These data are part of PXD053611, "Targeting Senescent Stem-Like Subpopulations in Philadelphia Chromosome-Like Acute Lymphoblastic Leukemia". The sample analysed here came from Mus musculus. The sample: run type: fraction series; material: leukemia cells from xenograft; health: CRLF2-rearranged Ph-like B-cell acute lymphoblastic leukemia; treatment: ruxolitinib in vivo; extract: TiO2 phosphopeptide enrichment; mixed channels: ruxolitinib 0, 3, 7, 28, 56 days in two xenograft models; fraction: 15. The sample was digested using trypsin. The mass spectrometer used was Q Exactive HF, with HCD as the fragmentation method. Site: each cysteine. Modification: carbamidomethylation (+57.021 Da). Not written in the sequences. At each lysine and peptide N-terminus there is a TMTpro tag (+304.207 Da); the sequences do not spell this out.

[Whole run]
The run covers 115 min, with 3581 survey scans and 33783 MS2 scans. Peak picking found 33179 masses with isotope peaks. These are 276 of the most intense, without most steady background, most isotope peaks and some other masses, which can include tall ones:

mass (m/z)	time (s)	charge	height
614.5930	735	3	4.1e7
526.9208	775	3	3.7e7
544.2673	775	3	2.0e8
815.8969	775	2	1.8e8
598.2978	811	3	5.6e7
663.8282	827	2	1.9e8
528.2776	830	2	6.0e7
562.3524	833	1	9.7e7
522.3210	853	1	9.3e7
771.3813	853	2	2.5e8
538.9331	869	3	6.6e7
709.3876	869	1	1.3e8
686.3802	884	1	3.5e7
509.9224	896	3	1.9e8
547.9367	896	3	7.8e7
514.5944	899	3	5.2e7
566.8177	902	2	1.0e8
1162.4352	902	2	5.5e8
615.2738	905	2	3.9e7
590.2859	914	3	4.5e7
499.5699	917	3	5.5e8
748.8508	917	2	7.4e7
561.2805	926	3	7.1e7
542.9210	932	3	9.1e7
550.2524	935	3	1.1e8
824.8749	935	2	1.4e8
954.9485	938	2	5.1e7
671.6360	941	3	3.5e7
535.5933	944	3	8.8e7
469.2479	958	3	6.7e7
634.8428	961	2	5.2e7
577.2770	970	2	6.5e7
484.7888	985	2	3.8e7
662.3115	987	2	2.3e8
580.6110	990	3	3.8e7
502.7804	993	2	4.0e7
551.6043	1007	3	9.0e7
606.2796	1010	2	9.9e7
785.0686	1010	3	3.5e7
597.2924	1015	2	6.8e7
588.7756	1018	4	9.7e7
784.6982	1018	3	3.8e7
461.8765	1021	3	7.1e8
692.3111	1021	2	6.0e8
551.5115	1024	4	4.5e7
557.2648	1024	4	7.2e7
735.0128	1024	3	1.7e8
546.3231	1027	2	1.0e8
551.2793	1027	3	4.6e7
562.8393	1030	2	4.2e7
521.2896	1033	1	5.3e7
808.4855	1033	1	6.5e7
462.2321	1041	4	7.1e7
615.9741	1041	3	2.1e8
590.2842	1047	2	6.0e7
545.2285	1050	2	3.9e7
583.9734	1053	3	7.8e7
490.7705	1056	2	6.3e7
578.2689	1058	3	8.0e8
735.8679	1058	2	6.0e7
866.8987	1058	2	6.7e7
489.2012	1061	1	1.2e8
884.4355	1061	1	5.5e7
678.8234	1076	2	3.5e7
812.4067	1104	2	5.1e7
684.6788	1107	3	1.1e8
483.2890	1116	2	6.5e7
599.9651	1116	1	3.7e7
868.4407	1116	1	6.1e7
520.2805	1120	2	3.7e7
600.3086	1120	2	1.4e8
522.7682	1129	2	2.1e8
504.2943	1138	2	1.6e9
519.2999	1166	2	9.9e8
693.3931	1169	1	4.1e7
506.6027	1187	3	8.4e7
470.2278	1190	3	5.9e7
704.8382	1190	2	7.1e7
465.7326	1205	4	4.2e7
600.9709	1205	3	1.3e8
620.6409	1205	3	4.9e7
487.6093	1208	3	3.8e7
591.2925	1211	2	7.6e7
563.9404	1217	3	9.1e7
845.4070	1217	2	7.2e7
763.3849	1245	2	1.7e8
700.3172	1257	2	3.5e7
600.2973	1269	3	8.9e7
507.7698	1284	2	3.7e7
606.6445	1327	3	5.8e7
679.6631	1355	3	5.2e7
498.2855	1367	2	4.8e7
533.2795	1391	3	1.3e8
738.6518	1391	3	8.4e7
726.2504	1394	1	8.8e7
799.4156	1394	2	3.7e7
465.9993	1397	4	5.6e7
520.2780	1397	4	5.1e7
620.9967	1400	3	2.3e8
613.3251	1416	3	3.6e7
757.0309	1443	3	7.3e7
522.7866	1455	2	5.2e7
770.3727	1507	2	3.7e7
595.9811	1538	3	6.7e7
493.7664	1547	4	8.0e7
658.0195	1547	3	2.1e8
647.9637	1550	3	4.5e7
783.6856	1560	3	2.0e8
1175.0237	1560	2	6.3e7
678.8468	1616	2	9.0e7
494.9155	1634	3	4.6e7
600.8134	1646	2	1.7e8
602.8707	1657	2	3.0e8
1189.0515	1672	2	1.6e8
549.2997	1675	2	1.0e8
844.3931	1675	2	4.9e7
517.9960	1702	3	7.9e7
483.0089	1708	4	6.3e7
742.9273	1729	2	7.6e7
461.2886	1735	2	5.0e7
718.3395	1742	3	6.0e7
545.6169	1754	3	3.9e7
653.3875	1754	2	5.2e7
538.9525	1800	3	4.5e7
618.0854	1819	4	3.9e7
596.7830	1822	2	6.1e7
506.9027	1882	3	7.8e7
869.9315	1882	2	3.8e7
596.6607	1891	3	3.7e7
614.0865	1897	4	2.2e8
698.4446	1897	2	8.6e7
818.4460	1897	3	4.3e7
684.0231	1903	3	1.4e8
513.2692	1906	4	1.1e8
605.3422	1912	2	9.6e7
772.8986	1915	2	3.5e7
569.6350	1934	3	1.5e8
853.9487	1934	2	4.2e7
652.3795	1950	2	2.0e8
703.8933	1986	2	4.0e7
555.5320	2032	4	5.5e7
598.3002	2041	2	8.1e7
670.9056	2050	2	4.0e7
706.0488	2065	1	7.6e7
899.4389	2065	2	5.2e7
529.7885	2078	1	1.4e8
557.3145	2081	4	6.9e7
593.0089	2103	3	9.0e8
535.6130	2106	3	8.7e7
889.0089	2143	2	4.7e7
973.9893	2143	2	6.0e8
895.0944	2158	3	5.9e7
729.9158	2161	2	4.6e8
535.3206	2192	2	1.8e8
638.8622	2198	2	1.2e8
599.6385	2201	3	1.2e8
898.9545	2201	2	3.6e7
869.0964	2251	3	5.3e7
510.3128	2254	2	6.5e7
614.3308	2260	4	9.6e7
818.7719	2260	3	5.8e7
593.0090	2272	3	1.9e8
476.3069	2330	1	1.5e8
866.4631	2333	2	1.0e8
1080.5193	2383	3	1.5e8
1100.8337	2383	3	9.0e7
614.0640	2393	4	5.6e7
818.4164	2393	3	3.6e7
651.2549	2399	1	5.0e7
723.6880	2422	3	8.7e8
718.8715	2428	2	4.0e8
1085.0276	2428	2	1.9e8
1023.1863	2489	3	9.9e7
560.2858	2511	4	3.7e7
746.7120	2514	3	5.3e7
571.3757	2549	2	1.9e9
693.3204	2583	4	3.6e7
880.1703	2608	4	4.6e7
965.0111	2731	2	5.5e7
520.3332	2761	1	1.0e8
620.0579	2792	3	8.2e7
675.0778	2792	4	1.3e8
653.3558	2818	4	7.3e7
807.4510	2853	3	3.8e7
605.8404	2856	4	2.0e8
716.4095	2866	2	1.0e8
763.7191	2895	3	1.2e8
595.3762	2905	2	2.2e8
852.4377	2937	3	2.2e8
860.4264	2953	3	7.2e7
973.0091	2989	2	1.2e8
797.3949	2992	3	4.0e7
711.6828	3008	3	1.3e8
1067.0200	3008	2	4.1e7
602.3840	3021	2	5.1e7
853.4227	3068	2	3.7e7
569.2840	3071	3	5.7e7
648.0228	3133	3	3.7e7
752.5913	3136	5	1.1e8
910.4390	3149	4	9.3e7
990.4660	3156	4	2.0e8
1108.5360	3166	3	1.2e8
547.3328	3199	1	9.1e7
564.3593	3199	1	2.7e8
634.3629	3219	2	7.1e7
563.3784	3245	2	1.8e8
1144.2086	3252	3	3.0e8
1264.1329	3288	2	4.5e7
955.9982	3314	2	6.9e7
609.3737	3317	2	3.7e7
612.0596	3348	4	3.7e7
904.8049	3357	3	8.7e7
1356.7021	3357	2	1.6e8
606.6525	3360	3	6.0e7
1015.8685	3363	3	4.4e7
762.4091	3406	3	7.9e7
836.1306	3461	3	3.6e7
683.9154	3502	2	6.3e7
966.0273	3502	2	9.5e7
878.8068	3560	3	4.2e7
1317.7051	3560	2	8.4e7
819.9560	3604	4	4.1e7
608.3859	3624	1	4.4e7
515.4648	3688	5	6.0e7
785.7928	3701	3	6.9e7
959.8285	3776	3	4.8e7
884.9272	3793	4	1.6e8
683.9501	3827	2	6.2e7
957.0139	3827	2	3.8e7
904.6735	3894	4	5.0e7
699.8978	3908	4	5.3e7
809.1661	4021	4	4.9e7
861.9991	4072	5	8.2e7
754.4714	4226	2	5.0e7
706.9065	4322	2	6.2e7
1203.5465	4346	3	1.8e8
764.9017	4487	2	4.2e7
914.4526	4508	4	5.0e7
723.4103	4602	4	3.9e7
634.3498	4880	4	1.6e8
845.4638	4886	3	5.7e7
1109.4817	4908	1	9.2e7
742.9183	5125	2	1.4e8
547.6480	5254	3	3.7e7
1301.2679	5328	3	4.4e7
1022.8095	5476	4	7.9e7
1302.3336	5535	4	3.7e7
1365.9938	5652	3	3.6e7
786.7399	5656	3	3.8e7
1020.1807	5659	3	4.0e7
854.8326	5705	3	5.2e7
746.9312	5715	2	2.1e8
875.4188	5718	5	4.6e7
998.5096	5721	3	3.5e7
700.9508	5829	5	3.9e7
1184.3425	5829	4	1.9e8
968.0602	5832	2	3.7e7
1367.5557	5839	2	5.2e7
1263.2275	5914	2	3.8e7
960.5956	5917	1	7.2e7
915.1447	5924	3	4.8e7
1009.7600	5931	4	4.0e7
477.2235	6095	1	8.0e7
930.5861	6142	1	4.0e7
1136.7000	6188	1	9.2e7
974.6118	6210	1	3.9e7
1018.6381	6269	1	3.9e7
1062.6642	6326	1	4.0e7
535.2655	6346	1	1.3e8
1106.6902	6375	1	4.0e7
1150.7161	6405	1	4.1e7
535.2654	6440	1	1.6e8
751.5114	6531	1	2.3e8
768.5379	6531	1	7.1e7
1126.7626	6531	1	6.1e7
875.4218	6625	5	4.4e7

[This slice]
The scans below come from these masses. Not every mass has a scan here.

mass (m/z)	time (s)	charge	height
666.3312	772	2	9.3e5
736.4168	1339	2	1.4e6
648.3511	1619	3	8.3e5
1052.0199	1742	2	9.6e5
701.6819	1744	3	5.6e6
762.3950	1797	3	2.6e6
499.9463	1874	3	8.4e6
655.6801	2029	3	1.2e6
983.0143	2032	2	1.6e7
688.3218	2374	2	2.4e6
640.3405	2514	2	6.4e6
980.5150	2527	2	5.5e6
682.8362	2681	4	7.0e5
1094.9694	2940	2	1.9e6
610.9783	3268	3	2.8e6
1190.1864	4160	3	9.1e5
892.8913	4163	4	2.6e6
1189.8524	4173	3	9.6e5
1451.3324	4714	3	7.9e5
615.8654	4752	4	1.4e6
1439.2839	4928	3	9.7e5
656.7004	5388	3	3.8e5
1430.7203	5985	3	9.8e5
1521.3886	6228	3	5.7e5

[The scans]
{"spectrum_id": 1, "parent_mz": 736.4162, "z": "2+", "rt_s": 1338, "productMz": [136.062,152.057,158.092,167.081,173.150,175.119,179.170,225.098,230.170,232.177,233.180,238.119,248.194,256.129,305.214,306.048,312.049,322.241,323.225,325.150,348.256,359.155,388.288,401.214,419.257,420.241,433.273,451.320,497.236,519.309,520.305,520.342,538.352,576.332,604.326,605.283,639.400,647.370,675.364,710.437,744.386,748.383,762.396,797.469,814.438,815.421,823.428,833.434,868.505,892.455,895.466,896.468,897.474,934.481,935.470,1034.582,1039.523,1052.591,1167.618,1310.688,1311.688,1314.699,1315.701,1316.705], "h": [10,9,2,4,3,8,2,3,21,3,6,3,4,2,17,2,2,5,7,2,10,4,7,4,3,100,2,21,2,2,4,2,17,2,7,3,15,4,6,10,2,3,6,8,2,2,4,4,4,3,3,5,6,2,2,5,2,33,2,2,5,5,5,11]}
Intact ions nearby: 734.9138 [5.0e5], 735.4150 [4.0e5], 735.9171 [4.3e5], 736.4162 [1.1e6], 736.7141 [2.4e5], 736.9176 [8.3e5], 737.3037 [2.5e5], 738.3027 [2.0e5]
Candidate sequences: {"DPSASATSK": "99%"}
What each peak is:
- 238.119: internal PSA-H2O
- 256.129: internal PSA
- 305.214: tag ion
- 420.241: b1
- 451.320: y1
- 520.342: y2-H2O
- 538.352: y2
- 576.332: a3
- 604.326: b3
- 639.400: y3
- 647.370: a4
- 675.364: b4
- 710.437: y4
- 744.386: b5-H2O
- 762.396: b5
- 797.469: y5
- 815.421: b6-H2O
- 833.434: b6
- 868.505: y6
- 934.481: b7
- 1034.582: y8-H2O
- 1052.591: y8

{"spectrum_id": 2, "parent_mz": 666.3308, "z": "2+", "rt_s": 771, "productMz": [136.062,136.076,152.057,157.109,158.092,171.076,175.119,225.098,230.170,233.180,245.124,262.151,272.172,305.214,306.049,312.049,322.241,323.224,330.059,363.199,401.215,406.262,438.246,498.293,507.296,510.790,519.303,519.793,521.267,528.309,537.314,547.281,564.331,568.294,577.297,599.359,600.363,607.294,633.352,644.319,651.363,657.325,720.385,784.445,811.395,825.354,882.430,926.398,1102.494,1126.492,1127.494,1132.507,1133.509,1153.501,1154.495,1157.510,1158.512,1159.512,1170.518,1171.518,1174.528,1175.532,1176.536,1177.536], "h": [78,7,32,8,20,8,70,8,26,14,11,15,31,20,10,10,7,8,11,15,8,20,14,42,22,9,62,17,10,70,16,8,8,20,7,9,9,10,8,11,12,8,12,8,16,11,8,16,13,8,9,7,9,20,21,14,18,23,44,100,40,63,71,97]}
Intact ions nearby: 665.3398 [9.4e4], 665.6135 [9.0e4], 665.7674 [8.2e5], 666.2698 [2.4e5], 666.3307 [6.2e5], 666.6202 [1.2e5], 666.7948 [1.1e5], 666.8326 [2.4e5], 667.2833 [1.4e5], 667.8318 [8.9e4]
Candidate sequences: {"TTGSCASTSR": "99%"}
What each peak is:
- 157.109: y1-H2O
- 158.092: y1-NH3
- 175.119: y1
- 245.124: y2-NH3
- 262.151: y2
- 305.214: tag ion
- 363.199: y3
- 406.262: b1
- 521.267: y5
- 564.331: b3
- 633.352: b4-H2O
- 651.363: b4
- 657.325: precursor-H2O++
- 811.395: b5
- 825.354: y8
- 882.430: b6
- 926.398: y9

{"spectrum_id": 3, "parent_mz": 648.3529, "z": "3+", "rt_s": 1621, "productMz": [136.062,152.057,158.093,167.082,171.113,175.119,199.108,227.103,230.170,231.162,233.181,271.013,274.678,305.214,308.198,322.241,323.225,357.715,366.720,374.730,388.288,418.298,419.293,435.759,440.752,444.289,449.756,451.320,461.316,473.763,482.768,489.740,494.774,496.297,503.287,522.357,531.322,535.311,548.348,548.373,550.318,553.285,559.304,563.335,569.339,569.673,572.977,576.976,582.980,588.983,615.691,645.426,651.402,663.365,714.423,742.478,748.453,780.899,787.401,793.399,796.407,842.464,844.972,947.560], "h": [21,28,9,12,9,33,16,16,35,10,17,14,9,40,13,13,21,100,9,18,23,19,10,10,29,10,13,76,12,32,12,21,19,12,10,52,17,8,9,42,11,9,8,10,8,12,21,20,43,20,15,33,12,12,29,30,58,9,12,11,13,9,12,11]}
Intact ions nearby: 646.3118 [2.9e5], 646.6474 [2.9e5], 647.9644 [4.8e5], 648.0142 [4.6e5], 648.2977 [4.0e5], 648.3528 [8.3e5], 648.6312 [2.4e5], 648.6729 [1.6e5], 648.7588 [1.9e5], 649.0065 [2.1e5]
Candidate sequences: {"RSPS(ph)PSPTPEAK as its M+1 isotope": "75%", "RSPSPS(ph)PTPEAK as its M+1 isotope": "10%"}
Same sequence; the site is what is uncertain.
What each peak is (best match):
- 231.162: b1++
- 274.678: b2++
- 305.214: tag ion
- 357.715: b4-H3PO4++
- 374.730: y4++
- 449.756: b6-H3PO4++
- 451.320: y1
- 461.316: b1
- 489.740: b6-H2O++
- 522.357: y2
- 531.322: b2-NH3
- 548.348: b2
- 651.402: y3
- 714.423: b4-H3PO4
- 748.453: y4

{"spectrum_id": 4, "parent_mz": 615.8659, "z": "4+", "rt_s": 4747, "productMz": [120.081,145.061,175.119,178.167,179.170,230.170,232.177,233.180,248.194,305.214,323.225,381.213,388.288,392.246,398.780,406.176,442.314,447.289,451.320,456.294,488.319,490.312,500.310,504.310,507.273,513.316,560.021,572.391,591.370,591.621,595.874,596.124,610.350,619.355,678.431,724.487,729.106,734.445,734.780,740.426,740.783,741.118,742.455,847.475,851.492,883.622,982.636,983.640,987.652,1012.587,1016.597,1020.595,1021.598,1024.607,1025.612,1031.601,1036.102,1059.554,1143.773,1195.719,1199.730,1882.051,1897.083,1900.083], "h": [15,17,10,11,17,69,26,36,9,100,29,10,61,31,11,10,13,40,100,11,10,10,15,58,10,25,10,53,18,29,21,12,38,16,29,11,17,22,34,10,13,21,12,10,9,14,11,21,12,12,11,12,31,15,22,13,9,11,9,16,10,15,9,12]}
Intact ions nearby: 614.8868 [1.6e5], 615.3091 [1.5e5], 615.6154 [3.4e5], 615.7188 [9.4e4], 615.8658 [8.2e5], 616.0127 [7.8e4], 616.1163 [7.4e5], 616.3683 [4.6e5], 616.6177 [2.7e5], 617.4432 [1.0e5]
Candidate sequences: {"SKS(ph)NPDFLKK": "98%"}
What each peak is:
- 120.081: imm F
- 305.214: tag ion
- 392.246: b1
- 442.314: y2++
- 447.289: b3-H3PO4++
- 451.320: y1
- 504.310: b4-H3PO4++
- 572.391: y4++
- 591.370: precursor-H3PO4++++
- 591.621: precursor-H3PO4++++ M+1
- 610.350: b6-H3PO4++
- 678.431: y6++
- 740.426: b8-H3PO4++
- 883.622: y2
- 1143.773: y4

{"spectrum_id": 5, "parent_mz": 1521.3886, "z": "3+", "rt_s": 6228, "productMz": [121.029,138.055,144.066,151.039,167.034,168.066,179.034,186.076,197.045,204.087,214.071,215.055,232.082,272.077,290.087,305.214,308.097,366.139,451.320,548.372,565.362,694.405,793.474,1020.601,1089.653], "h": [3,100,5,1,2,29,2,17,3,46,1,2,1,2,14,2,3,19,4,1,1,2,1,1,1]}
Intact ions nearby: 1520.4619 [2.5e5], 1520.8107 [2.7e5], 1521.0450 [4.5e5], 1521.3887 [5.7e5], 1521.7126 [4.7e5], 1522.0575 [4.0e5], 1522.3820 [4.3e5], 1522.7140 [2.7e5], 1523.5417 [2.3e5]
Candidate sequences: not identified

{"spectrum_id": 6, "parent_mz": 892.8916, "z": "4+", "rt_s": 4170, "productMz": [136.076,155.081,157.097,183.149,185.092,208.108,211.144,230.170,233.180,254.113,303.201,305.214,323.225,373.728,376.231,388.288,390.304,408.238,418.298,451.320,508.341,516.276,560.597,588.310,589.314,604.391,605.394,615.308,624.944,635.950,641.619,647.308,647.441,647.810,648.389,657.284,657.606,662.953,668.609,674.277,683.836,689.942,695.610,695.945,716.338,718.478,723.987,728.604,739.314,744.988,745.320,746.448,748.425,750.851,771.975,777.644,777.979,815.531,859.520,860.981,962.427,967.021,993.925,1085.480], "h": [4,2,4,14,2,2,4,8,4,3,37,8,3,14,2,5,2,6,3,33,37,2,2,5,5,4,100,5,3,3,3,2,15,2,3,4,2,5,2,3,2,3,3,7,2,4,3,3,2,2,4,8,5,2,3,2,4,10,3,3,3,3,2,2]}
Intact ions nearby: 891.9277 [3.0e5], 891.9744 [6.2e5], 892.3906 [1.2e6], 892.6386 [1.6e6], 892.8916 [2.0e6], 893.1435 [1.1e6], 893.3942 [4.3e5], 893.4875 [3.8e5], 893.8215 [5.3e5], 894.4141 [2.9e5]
Candidate sequences: {"GRLDS(ph)SEMDHSENEDYTM(ox)SS(ph)PLPGK as its M+2 isotope": "35%", "GRLDS(ph)SEMDHS(ph)ENEDYTM(ox)SSPLPGK as its M+2 isotope": "15%", "GRLDS(ph)SEMDHSENEDYTM(ox)S(ph)SPLPGK as its M+2 isotope": "10%", "GRLDS(ph)SEMDHSENEDYT(ph)M(ox)SSPLPGK as its M+2 isotope": "5%"}
Same sequence; the site is what is uncertain.
What each peak is (best match):
- 136.076: imm Y
- 155.081: internal PG
- 183.149: internal PL-CO
- 211.144: internal PL
- 303.201: y3++
- 305.214: tag ion
- 373.728: b4++
- 408.238: b5-H3PO4++
- 451.320: y1
- 508.341: y2
- 516.276: b7-H3PO4++
- 605.394: y3
- 718.478: y4
- 746.448: b4
- 815.531: y5

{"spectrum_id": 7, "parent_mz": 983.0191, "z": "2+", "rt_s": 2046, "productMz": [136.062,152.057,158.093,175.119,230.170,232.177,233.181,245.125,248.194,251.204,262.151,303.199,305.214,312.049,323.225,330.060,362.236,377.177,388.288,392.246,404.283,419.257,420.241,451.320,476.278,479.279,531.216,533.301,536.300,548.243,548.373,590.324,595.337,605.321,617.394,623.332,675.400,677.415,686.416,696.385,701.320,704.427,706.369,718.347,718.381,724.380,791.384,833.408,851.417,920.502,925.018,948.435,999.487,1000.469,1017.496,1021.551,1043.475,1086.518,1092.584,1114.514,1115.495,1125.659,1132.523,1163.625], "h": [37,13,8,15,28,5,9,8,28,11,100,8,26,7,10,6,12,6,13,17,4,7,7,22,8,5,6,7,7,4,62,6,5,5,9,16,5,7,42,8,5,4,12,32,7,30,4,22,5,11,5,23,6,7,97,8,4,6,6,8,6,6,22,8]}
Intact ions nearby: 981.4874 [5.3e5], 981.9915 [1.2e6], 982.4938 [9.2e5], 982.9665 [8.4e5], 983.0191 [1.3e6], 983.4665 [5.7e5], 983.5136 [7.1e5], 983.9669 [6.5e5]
Candidate sequences: {"SSGSTPVTAASS(ph)PK": "85%", "SSGSTPVTAAS(ph)SPK": "5%"}
Same sequence; the site is what is uncertain.
What each peak is (best match):
- 305.214: tag ion
- 392.246: b1
- 451.320: y1
- 479.279: b2
- 536.300: b3
- 548.373: y2
- 595.337: a4
- 605.321: b4-H2O
- 617.394: y3-H3PO4
- 623.332: b4
- 696.385: a5
- 704.427: y4-H3PO4
- 706.369: b5-H2O
- 724.380: b5
- 920.502: b7
- 1021.551: b8
- 1092.584: b9
- 1163.625: b10

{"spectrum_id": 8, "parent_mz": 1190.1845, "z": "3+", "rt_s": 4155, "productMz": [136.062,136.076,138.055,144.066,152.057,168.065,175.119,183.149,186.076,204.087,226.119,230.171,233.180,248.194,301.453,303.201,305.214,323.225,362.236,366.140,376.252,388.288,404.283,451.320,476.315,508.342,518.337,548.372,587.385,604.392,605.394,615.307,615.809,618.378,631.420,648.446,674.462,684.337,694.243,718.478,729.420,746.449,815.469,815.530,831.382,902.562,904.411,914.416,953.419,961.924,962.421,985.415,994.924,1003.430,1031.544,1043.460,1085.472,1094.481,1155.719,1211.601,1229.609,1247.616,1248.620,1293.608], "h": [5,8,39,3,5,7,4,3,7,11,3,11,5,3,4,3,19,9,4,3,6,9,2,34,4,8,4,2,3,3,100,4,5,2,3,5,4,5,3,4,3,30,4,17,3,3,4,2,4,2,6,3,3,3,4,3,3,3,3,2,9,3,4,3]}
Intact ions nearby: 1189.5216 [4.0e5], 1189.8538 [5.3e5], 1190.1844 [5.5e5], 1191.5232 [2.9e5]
Candidate sequences: {"GRLDS(ph)SEM(ox)DHS(ph)ENEDYTMSSPLPGK as its M+2 isotope": "25%", "GRLDSS(ph)EM(ox)DHS(ph)ENEDYTMSSPLPGK as its M+2 isotope": "10%", "GRLDS(ph)SEM(ox)DHSENEDYTMS(ph)SPLPGK as its M+2 isotope": "10%", "GRLDS(ph)SEM(ox)DHSENEDY(ph)TMSSPLPGK as its M+2 isotope": "10%"}
Same sequence; the site is what is uncertain.
What each peak is (best match):
- 136.076: imm Y
- 303.201: y3++
- 305.214: tag ion
- 362.236: b1
- 451.320: y1
- 508.342: y2
- 518.337: b2
- 587.385: y3-H2O
- 605.394: y3
- 631.420: b3
- 718.478: y4
- 729.420: b4-NH3
- 746.449: b4
- 815.469: b5-H3PO4
- 815.530: y5
- 902.562: y6
- 1031.544: b7-H3PO4
- 1293.608: b9-H3PO4

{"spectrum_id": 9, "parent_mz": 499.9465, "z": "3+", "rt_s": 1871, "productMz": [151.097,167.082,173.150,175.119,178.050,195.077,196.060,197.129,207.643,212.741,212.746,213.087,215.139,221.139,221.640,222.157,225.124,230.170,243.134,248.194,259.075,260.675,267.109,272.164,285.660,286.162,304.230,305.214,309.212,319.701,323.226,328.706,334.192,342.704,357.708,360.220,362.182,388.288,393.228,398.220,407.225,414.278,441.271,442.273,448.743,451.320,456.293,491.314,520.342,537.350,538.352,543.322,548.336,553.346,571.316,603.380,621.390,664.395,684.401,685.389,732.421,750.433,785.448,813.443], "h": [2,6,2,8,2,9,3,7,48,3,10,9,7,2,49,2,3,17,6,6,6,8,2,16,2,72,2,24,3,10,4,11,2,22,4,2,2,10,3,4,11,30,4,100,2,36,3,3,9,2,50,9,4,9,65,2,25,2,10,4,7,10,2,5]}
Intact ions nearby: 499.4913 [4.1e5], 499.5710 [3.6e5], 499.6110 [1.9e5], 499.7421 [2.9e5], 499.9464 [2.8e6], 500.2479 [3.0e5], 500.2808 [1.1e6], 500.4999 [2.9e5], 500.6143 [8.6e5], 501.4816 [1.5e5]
Candidate sequences: {"HELEM(ox)SK": "99%"}
What each peak is:
- 215.139: internal EL-CO
- 221.640: b1++
- 225.124: internal EL-H2O
- 243.134: internal EL
- 260.675: y2-H2O++
- 286.162: b2++
- 305.214: tag ion
- 334.192: y3-H2O++
- 342.704: b3++
- 398.220: b4-H2O++
- 407.225: b4++
- 414.278: a1
- 442.273: b1
- 451.320: y1
- 520.342: y2-H2O
- 538.352: y2
- 543.322: a2
- 571.316: b2
- 621.390: y3-CH4SO
- 684.401: b3
- 685.389: y3
- 750.433: y4-CH4SO
- 785.448: a4
- 813.443: b4

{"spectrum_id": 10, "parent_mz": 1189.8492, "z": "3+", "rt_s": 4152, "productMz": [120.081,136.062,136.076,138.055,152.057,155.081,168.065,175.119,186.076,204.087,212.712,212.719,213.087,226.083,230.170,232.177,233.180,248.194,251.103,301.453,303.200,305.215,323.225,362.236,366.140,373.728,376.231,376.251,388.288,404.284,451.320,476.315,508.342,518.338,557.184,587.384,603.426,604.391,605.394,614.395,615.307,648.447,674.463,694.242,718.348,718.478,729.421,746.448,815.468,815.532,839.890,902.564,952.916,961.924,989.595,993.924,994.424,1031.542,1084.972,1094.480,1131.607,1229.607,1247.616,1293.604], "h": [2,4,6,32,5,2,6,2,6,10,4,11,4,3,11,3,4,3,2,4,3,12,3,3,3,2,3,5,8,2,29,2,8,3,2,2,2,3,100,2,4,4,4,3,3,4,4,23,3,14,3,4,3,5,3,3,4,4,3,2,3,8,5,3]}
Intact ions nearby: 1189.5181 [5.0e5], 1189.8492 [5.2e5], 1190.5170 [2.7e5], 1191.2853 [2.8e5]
Candidate sequences: {"GRLDS(ph)SEM(ox)DHS(ph)ENEDYTMSSPLPGK as its M+1 isotope": "20%", "GRLDSS(ph)EM(ox)DHS(ph)ENEDYTMSSPLPGK as its M+1 isotope": "15%", "GRLDS(ph)SEM(ox)DHSENEDY(ph)TMSSPLPGK as its M+1 isotope": "10%", "GRLDS(ph)SEM(ox)DHSENEDYT(ph)MSSPLPGK as its M+1 isotope": "10%"}
Same sequence; the site is what is uncertain.
What each peak is (best match):
- 136.076: imm Y
- 155.081: internal PG
- 303.200: y3++
- 305.215: tag ion
- 362.236: b1
- 373.728: b4++
- 451.320: y1
- 508.342: y2
- 518.338: b2
- 587.384: y3-H2O
- 603.426: a3
- 605.394: y3
- 614.395: b3-NH3
- 718.478: y4
- 729.421: b4-NH3
- 746.448: b4
- 815.468: b5-H3PO4
- 815.532: y5
- 902.564: y6
- 989.595: y7
- 1031.542: b7-H3PO4
- 1293.604: b9-H3PO4

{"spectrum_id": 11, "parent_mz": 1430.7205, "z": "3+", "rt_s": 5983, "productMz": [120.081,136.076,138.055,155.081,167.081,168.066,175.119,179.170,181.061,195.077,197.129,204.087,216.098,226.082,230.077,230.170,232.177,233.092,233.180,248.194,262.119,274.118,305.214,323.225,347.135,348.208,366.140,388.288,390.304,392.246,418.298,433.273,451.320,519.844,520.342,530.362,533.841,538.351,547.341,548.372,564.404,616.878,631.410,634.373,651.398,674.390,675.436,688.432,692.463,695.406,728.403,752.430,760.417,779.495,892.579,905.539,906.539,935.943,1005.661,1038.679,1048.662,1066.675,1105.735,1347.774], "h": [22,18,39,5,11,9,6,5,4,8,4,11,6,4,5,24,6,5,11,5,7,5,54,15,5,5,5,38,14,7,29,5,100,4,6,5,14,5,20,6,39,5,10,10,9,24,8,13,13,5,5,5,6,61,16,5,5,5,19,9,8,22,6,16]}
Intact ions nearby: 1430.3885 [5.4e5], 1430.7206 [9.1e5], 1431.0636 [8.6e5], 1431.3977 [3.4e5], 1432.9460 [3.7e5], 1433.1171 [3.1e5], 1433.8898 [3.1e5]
Candidate sequences: {"LESKPS(ph)N(deam)GDSSSINQSADSGGTDNFVLISQLK as its M+1 isotope": "90%"}
What each peak is:
- 120.081: imm F
- 216.098: internal QS
- 230.077: internal DN
- 262.119: internal NF
- 305.214: tag ion
- 390.304: a1
- 418.298: b1
- 451.320: y1
- 520.342: internal SK
- 530.362: internal KP
- 533.841: b4++
- 547.341: b2
- 564.404: y2
- 616.878: b6-H3PO4++
- 634.373: b3
- 674.390: b7-H3PO4++
- 675.436: y3-NH3
- 692.463: y3
- 760.417: b9-H3PO4++
- 779.495: y4
- 892.579: y5
- 1005.661: y6
- 1038.679: a4
- 1048.662: b4-H2O
- 1066.675: b4
- 1347.774: b7-H3PO4

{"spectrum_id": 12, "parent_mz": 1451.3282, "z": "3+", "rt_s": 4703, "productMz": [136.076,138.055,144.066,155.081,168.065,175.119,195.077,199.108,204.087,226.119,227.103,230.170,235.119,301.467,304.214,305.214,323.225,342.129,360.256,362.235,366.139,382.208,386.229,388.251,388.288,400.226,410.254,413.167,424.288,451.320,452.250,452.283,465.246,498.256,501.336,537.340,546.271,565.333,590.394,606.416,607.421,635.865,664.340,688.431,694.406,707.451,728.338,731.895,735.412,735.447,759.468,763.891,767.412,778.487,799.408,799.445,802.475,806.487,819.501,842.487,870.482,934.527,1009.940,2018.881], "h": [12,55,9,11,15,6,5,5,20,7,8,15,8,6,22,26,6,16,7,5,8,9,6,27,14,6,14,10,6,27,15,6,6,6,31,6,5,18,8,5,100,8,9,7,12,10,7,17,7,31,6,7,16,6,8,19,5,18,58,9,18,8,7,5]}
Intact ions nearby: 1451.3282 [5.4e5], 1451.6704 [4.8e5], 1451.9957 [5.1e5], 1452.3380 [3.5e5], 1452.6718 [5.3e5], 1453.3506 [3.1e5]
Candidate sequences: {"M(ox)LPHAPGVQMQAIPEDAIPEES(ph)GDEDEEDPDKR as its M+2 isotope": "40%", "M(ox)LPHAPGVQMQ(deam)AIPEDAIPEES(ph)GDEDEEDPDKR as its M+1 isotope": "25%", "M(ox)LPHAPGVQ(deam)MQAIPEDAIPEES(ph)GDEDEEDPDKR as its M+1 isotope": "25%"}
Deamidation and a 13C precursor both add about 1 Da.
What each peak is (best match):
- 175.119: y1
- 226.119: internal APG
- 304.214: y2++
- 305.214: tag ion
- 342.129: internal PED
- 382.208: internal PGVQ
- 400.226: b4++
- 410.254: y4++
- 413.167: internal PEDA
- 452.250: b1
- 501.336: b2-CH4SO
- 537.340: a2
- 565.333: b2
- 590.394: y2-NH3
- 607.421: y2
- 735.447: b4-CH4SO
- 799.445: b4
- 802.475: y4-NH3
- 806.487: b5-CH4SO
- 819.501: y4
- 842.487: a5
- 870.482: b5
- 934.527: y5

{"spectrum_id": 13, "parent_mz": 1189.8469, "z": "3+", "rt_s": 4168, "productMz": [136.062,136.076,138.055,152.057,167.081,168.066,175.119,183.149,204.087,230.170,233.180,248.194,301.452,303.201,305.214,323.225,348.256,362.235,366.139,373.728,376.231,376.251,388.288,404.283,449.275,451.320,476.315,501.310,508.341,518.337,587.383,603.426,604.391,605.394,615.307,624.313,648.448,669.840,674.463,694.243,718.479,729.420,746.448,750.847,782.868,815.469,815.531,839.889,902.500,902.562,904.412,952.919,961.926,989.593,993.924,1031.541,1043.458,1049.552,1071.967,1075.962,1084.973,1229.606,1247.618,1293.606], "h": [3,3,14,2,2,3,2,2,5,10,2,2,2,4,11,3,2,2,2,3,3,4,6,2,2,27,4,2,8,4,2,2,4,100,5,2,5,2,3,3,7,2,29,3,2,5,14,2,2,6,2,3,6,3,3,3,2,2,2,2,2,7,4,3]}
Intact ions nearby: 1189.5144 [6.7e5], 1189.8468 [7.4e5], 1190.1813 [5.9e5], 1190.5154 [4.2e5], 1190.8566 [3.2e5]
Candidate sequences: {"GRLDSSEM(ox)DHSENEDY(ph)T(ph)MSSPLPGK as its M+1 isotope": "15%", "GRLDS(ph)SEM(ox)DHS(ph)ENEDYTMSSPLPGK as its M+1 isotope": "10%", "GRLDSSEM(ox)DHS(ph)ENEDY(ph)TMSSPLPGK as its M+1 isotope": "10%", "GRLDSSEM(ox)DHS(ph)ENEDYT(ph)MSSPLPGK as its M+1 isotope": "10%"}
Same sequence; the site is what is uncertain.
What each peak is (best match):
- 136.076: imm Y
- 303.201: y3++
- 305.214: tag ion
- 362.235: b1
- 373.728: b4++
- 451.320: y1
- 501.310: b2-NH3
- 508.341: y2
- 518.337: b2
- 587.383: y3-H2O
- 603.426: a3
- 605.394: y3
- 718.479: y4
- 729.420: b4-NH3
- 746.448: b4
- 815.469: b5-H2O
- 815.531: y5
- 902.500: b6-H2O
- 902.562: y6
- 989.593: y7
- 1031.541: b7-H2O
- 1049.552: b7
- 1247.618: b9-CH4SO
- 1293.606: b9-H2O

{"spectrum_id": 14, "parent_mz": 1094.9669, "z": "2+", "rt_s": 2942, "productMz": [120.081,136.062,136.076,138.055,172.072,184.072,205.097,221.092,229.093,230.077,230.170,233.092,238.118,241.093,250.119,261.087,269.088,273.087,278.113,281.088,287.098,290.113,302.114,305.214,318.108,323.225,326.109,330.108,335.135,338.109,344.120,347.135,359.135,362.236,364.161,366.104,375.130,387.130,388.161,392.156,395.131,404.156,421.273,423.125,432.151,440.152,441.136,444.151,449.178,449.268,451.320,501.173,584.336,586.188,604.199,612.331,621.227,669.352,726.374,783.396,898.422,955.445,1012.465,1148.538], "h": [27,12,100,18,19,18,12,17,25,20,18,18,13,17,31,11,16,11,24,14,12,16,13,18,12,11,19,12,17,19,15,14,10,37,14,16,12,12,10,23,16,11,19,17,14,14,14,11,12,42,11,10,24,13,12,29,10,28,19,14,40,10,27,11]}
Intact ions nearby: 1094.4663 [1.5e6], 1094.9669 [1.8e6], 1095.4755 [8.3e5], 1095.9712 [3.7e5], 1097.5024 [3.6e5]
Candidate sequences: {"GSYGGGDGGYNGFGGDGGNYG": "85%"}
What each peak is:
- 120.081: imm F
- 136.076: imm Y
- 172.072: internal GGG
- 221.092: y2-H2O
- 229.093: internal GGN
- 230.077: internal GGD
- 278.113: internal YGG
- 287.098: internal GGGD
- 305.214: tag ion
- 335.135: y3-H2O
- 344.120: internal DGGN
- 362.236: b1
- 392.156: y4-H2O
- 421.273: a2
- 449.268: b2
- 584.336: a3
- 612.331: b3
- 621.227: y7-H2O
- 669.352: b4
- 726.374: b5
- 783.396: b6
- 898.422: b7
- 955.445: b8
- 1012.465: b9

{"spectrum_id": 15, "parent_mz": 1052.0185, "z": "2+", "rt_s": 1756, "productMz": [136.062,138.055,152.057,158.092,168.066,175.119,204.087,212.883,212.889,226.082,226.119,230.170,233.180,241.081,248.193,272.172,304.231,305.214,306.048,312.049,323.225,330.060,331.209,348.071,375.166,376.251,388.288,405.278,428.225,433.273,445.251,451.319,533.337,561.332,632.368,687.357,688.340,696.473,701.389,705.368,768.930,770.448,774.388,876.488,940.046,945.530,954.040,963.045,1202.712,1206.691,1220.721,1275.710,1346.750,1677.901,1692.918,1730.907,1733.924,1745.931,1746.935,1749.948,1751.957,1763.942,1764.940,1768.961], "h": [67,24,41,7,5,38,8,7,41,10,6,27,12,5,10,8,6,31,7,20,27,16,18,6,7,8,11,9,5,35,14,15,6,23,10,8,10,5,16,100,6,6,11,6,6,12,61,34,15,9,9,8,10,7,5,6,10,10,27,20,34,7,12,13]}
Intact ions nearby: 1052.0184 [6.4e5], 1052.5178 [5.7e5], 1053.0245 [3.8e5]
Candidate sequences: {"QQAS(ph)KS(ph)PYNGVR": "99%"}
What each peak is:
- 158.092: y1-NH3
- 175.119: y1
- 305.214: tag ion
- 331.209: y3
- 375.166: internal PYN
- 405.278: a1
- 428.225: y4-NH3
- 433.273: b1
- 445.251: y4
- 533.337: a2
- 561.332: b2
- 632.368: b3
- 688.340: y6-NH3
- 701.389: b4-H3PO4
- 705.368: y6
- 774.388: y7-H3PO4
- 1206.691: y8-H3PO4

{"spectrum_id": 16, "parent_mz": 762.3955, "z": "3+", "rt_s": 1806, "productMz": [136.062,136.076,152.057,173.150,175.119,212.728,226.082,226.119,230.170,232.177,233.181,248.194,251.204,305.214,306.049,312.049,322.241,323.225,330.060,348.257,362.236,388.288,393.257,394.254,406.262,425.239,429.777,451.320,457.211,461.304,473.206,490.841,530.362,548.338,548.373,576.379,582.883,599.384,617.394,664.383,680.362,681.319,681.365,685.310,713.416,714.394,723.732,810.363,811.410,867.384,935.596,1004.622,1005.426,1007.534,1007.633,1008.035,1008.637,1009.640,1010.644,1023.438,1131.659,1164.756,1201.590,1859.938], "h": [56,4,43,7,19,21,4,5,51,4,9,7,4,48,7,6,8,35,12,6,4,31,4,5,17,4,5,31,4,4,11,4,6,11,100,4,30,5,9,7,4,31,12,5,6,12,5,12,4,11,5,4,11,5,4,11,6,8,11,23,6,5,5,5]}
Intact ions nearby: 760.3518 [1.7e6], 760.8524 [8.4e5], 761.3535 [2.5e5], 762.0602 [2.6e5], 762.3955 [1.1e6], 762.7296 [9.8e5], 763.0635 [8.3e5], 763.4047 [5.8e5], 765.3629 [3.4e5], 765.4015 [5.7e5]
Candidate sequences: {"TCDEGSS(ph)PSKPK": "95%"}
What each peak is:
- 305.214: tag ion
- 406.262: b1
- 451.320: y1
- 490.841: y3++
- 530.362: y2-H2O
- 548.373: y2
- 582.883: y5++
- 617.394: y6-H3PO4++
- 681.319: b3
- 810.363: b4
- 867.384: b5
- 1023.438: b7-H3PO4
- 1164.756: y5

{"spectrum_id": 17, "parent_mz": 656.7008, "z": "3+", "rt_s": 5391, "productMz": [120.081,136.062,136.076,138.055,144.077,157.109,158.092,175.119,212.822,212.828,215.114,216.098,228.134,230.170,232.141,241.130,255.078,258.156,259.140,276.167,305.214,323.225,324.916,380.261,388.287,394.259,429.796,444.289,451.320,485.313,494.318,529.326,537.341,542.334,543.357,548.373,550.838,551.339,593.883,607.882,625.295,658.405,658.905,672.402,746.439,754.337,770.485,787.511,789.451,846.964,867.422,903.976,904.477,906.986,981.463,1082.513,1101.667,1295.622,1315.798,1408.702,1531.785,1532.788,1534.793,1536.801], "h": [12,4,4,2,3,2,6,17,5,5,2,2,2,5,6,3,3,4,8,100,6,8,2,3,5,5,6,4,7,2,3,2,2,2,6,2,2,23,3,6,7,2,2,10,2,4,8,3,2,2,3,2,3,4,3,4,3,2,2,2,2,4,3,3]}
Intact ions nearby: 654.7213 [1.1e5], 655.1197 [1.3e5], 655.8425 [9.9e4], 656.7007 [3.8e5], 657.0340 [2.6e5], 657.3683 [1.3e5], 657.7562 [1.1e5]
Candidate sequences: {"RVLNVTNLEFSDTR": "99%"}
What each peak is:
- 120.081: imm F
- 157.109: y1-H2O
- 158.092: y1-NH3
- 175.119: y1
- 216.098: internal TN
- 228.134: internal LN
- 258.156: y2-H2O
- 259.140: y2-NH3
- 276.167: y2
- 305.214: tag ion
- 394.259: b4++
- 485.313: b6-H2O++
- 494.318: b6++
- 542.334: b7-H2O++
- 543.357: b2-NH3
- 551.339: b7++
- 607.882: b8++
- 625.295: y5
- 672.402: b9++
- 754.337: y6
- 770.485: b4-NH3
- 787.511: b4
- 789.451: b11++
- 846.964: b12++
- 867.422: y7
- 981.463: y8
- 1082.513: y9
- 1101.667: b7
- 1295.622: y11
- 1408.702: y12

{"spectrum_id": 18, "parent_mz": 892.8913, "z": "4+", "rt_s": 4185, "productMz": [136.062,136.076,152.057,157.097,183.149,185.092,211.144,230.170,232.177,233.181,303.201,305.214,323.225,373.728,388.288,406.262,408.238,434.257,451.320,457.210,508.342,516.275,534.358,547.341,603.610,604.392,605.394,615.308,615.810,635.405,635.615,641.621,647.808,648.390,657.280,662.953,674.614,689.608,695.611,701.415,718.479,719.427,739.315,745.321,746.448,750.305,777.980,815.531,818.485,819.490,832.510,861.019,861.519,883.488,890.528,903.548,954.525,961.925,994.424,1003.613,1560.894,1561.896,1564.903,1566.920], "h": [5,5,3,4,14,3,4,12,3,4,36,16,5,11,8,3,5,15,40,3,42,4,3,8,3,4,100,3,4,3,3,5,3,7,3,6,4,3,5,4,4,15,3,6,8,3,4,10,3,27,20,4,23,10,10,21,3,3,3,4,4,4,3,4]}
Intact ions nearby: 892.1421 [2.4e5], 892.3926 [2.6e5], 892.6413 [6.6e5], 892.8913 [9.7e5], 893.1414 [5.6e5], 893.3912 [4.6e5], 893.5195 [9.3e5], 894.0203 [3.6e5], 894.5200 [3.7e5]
Candidate sequences: {"GRLDS(ph)SEM(ox)DHSENEDYTMSS(ph)PLPGK as its M+2 isotope": "35%", "GRLDS(ph)SEM(ox)DHS(ph)ENEDYTMSSPLPGK as its M+2 isotope": "20%", "GRLDS(ph)SEM(ox)DHSENEDYTMS(ph)SPLPGK as its M+2 isotope": "10%", "GRLDS(ph)SEM(ox)DHSENEDYT(ph)MSSPLPGK as its M+2 isotope": "5%"}
Same sequence; the site is what is uncertain.
What each peak is (best match):
- 136.076: imm Y
- 183.149: internal PL-CO
- 211.144: internal PL
- 303.201: y3++
- 305.214: tag ion
- 373.728: b4++
- 408.238: b5-H3PO4++
- 451.320: y1
- 508.342: y2
- 516.275: b7-H3PO4++
- 605.394: y3
- 718.479: y4
- 746.448: b4
- 815.531: y5

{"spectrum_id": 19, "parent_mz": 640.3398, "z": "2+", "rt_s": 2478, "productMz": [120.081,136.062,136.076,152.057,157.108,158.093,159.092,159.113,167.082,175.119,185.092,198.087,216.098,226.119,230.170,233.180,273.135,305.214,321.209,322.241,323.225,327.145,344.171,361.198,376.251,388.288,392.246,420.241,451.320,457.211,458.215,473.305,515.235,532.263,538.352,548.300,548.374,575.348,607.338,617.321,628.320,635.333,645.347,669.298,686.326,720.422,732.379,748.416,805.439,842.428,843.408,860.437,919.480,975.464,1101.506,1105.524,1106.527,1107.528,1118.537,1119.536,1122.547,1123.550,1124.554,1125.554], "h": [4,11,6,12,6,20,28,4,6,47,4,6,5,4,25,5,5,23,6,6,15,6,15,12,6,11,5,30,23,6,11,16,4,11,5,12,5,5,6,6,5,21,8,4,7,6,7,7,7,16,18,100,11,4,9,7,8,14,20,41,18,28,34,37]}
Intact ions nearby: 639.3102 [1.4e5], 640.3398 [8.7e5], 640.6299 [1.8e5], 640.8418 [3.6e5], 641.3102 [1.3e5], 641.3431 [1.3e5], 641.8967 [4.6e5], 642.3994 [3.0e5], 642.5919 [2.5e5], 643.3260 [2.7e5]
Candidate sequences: {"DQSLGNWR": "99%"}
What each peak is:
- 157.108: y1-H2O
- 158.093: y1-NH3
- 159.092: imm W
- 175.119: y1
- 198.087: internal QS-H2O
- 216.098: internal QS
- 305.214: tag ion
- 344.171: y2-NH3
- 361.198: y2
- 392.246: a1
- 420.241: b1
- 458.215: y3-NH3
- 515.235: y4-NH3
- 532.263: y4
- 548.300: b2
- 607.338: a3
- 617.321: b3-H2O
- 628.320: y5-NH3
- 635.333: b3
- 645.347: y5
- 720.422: a4
- 732.379: y6
- 748.416: b4
- 805.439: b5
- 842.428: y7-H2O
- 843.408: y7-NH3
- 860.437: y7
- 919.480: b6

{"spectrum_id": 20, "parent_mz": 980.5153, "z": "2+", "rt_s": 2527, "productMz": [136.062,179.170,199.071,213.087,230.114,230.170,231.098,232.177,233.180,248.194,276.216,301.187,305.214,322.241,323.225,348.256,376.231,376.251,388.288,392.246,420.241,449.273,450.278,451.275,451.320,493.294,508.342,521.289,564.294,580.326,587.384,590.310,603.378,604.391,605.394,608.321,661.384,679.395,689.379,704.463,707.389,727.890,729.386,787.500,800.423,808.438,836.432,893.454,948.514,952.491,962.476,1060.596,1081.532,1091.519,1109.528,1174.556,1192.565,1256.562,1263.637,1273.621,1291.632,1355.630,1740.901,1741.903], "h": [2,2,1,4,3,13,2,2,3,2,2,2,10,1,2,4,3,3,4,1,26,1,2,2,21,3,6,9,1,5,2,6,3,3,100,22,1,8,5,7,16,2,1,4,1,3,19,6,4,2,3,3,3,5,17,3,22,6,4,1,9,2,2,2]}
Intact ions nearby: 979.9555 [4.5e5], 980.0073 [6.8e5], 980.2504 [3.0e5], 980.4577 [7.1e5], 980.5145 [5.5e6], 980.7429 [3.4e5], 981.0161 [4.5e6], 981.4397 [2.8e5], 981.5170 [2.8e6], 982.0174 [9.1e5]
Candidate sequences: {"DTSVEGSEM(ox)VPGK": "99%"}
What each peak is:
- 305.214: tag ion
- 392.246: a1
- 420.241: b1
- 451.320: y1
- 493.294: a2
- 508.342: y2
- 521.289: b2
- 580.326: a3
- 587.384: y3-H2O
- 590.310: b3-H2O
- 605.394: y3
- 608.321: b3
- 679.395: a4
- 689.379: b4-H2O
- 704.463: y4
- 707.389: b4
- 787.500: y5-CH4SO
- 808.438: a5
- 836.432: b5
- 893.454: b6
- 948.514: precursor-CH4SO++
- 962.476: b7-H2O
- 1060.596: y8-CH4SO
- 1081.532: a8
- 1091.519: b8-H2O
- 1109.528: b8
- 1192.565: b9-CH4SO
- 1256.562: b9
- 1291.632: b10-CH4SO
- 1355.630: b10

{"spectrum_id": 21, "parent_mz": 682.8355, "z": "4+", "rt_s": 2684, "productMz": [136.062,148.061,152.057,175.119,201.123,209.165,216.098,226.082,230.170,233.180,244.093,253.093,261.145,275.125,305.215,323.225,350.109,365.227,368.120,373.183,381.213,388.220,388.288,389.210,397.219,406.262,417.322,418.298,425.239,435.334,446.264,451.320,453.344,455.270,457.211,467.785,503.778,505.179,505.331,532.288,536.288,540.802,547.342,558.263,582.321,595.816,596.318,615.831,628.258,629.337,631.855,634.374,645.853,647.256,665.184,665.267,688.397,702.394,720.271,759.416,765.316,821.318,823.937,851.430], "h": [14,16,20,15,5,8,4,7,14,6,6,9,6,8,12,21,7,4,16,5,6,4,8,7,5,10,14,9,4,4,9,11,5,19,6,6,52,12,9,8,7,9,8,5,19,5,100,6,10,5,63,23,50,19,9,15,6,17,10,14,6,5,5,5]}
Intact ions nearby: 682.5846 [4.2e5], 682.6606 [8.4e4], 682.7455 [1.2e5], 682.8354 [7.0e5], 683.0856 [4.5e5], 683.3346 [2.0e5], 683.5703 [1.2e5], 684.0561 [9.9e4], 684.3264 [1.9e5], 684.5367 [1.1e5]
Candidate sequences: {"TVETRDGQVINETSQHHDDLE as its M+1 isotope": "99%"}
What each peak is:
- 148.061: y1
- 216.098: internal SQ
- 226.082: internal NE-H2O
- 244.093: internal NE
- 253.093: internal HD
- 261.145: y2
- 275.125: internal HH
- 305.215: tag ion
- 368.120: internal HDD
- 373.183: internal TRD
- 406.262: b1
- 446.264: b5++
- 503.778: b6++
- 505.179: internal HHDD
- 505.331: b2
- 532.288: b7++
- 596.318: b8++
- 628.258: y5
- 634.374: b3
- 645.853: b9++
- 702.394: b10++
- 759.416: b11++
- 765.316: y6
- 823.937: b12++

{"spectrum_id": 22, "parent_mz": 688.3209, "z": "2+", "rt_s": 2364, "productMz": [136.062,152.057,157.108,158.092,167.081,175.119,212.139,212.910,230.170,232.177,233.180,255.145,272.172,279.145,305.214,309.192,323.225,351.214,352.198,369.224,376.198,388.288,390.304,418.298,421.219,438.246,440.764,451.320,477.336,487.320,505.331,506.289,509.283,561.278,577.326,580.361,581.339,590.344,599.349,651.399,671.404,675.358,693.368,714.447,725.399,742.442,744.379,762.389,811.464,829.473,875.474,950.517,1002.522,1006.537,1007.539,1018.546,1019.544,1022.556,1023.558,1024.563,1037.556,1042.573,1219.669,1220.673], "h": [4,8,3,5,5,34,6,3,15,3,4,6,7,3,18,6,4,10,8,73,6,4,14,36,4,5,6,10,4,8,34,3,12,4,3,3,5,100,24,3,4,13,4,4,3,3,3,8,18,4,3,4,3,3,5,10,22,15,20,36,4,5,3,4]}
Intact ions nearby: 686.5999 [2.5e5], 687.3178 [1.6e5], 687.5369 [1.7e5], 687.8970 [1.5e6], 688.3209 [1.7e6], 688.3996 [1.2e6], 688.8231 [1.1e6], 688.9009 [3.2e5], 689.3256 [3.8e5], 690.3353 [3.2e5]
Candidate sequences: {"LSPS(ph)AS(ph)PPR": "75%", "LS(ph)PSAS(ph)PPR": "20%"}
Same sequence; the site is what is uncertain.
What each peak is (best match):
- 157.108: y1-H2O
- 158.092: y1-NH3
- 175.119: y1
- 255.145: y2-NH3
- 272.172: y2
- 305.214: tag ion
- 351.214: y3-H2O
- 352.198: y3-NH3
- 369.224: y3
- 390.304: a1
- 418.298: b1
- 438.246: y4-H3PO4
- 477.336: a2
- 487.320: b2-H2O
- 505.331: b2
- 509.283: y5-H3PO4
- 671.404: b4-H3PO4
- 742.442: b5-H3PO4

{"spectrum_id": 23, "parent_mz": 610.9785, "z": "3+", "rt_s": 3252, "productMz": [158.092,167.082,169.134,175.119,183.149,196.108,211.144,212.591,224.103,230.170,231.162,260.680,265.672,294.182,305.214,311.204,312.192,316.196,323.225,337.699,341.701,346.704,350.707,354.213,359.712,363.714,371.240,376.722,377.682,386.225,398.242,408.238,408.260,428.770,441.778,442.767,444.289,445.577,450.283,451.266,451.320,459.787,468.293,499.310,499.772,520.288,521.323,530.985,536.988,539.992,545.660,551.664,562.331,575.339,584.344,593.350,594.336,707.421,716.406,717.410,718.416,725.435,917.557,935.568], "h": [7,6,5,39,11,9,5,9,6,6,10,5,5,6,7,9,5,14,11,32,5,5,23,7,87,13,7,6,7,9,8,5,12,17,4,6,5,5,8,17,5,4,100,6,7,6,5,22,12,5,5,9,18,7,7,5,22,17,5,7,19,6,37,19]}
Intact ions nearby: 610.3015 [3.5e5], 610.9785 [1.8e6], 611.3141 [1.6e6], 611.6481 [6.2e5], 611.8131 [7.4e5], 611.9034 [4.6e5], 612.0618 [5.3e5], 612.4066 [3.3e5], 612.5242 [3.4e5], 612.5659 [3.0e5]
Candidate sequences: {"RS(ph)TSPIIGS(ph)PPVR": "60%", "RSTS(ph)PIIGS(ph)PPVR": "25%", "RST(ph)SPIIGS(ph)PPVR": "15%"}
Same sequence; the site is what is uncertain.
What each peak is (best match):
- 158.092: y1-NH3
- 175.119: y1
- 183.149: internal PI-CO
- 211.144: internal PI
- 231.162: b1++
- 265.672: b2-H3PO4++
- 294.182: internal PPV
- 305.214: tag ion
- 316.196: b3-H3PO4++
- 354.213: y3-NH3
- 359.712: b4-H3PO4++
- 371.240: y3
- 408.238: b5-H3PO4++
- 450.283: y4-H2O
- 451.266: y4-NH3
- 468.293: y4
- 521.323: b7-H3PO4++
- 594.336: y6-H3PO4
- 707.421: y7-H3PO4
- 718.416: b4-H3PO4
- 917.557: y9-H3PO4

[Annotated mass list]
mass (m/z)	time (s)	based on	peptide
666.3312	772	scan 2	TTGSCASTSR
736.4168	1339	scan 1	DPSASATSK
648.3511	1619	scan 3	RSPS(ph)PSPTPEAK as its M+1 isotope (site uncertain)
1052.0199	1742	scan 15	QQAS(ph)KS(ph)PYNGVR
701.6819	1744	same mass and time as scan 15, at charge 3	QQAS(ph)KS(ph)PYNGVR
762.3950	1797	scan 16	TCDEGSS(ph)PSKPK
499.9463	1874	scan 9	HELEM(ox)SK
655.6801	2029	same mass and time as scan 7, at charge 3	SSGSTPVTAASS(ph)PK (site uncertain)
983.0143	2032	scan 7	SSGSTPVTAASS(ph)PK (site uncertain)
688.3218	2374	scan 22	LSPS(ph)AS(ph)PPR (site uncertain)
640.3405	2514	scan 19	DQSLGNWR
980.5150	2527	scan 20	DTSVEGSEM(ox)VPGK
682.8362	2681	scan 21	TVETRDGQVINETSQHHDDLE as its M+1 isotope
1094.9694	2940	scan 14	GSYGGGDGGYNGFGGDGGNYG
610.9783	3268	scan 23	RS(ph)TSPIIGS(ph)PPVR (site uncertain)
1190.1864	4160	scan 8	GRLDS(ph)SEM(ox)DHS(ph)ENEDYTMSSPLPGK as its M+2 isotope (only a guess)
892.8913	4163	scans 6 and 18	GRLDS(ph)SEMDHSENEDYTM(ox)SS(ph)PLPGK as its M+2 isotope (only a guess)
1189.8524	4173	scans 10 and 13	GRLDS(ph)SEM(ox)DHS(ph)ENEDYTMSSPLPGK as its M+1 isotope (only a guess)
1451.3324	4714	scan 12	M(ox)LPHAPGVQMQAIPEDAIPEES(ph)GDEDEEDPDKR as its M+2 isotope (uncertain)
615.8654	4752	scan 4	SKS(ph)NPDFLKK
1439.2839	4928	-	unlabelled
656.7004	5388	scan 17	RVLNVTNLEFSDTR
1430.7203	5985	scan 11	LESKPS(ph)N(deam)GDSSSINQSADSGGTDNFVLISQLK as its M+1 isotope
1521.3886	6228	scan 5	unlabelled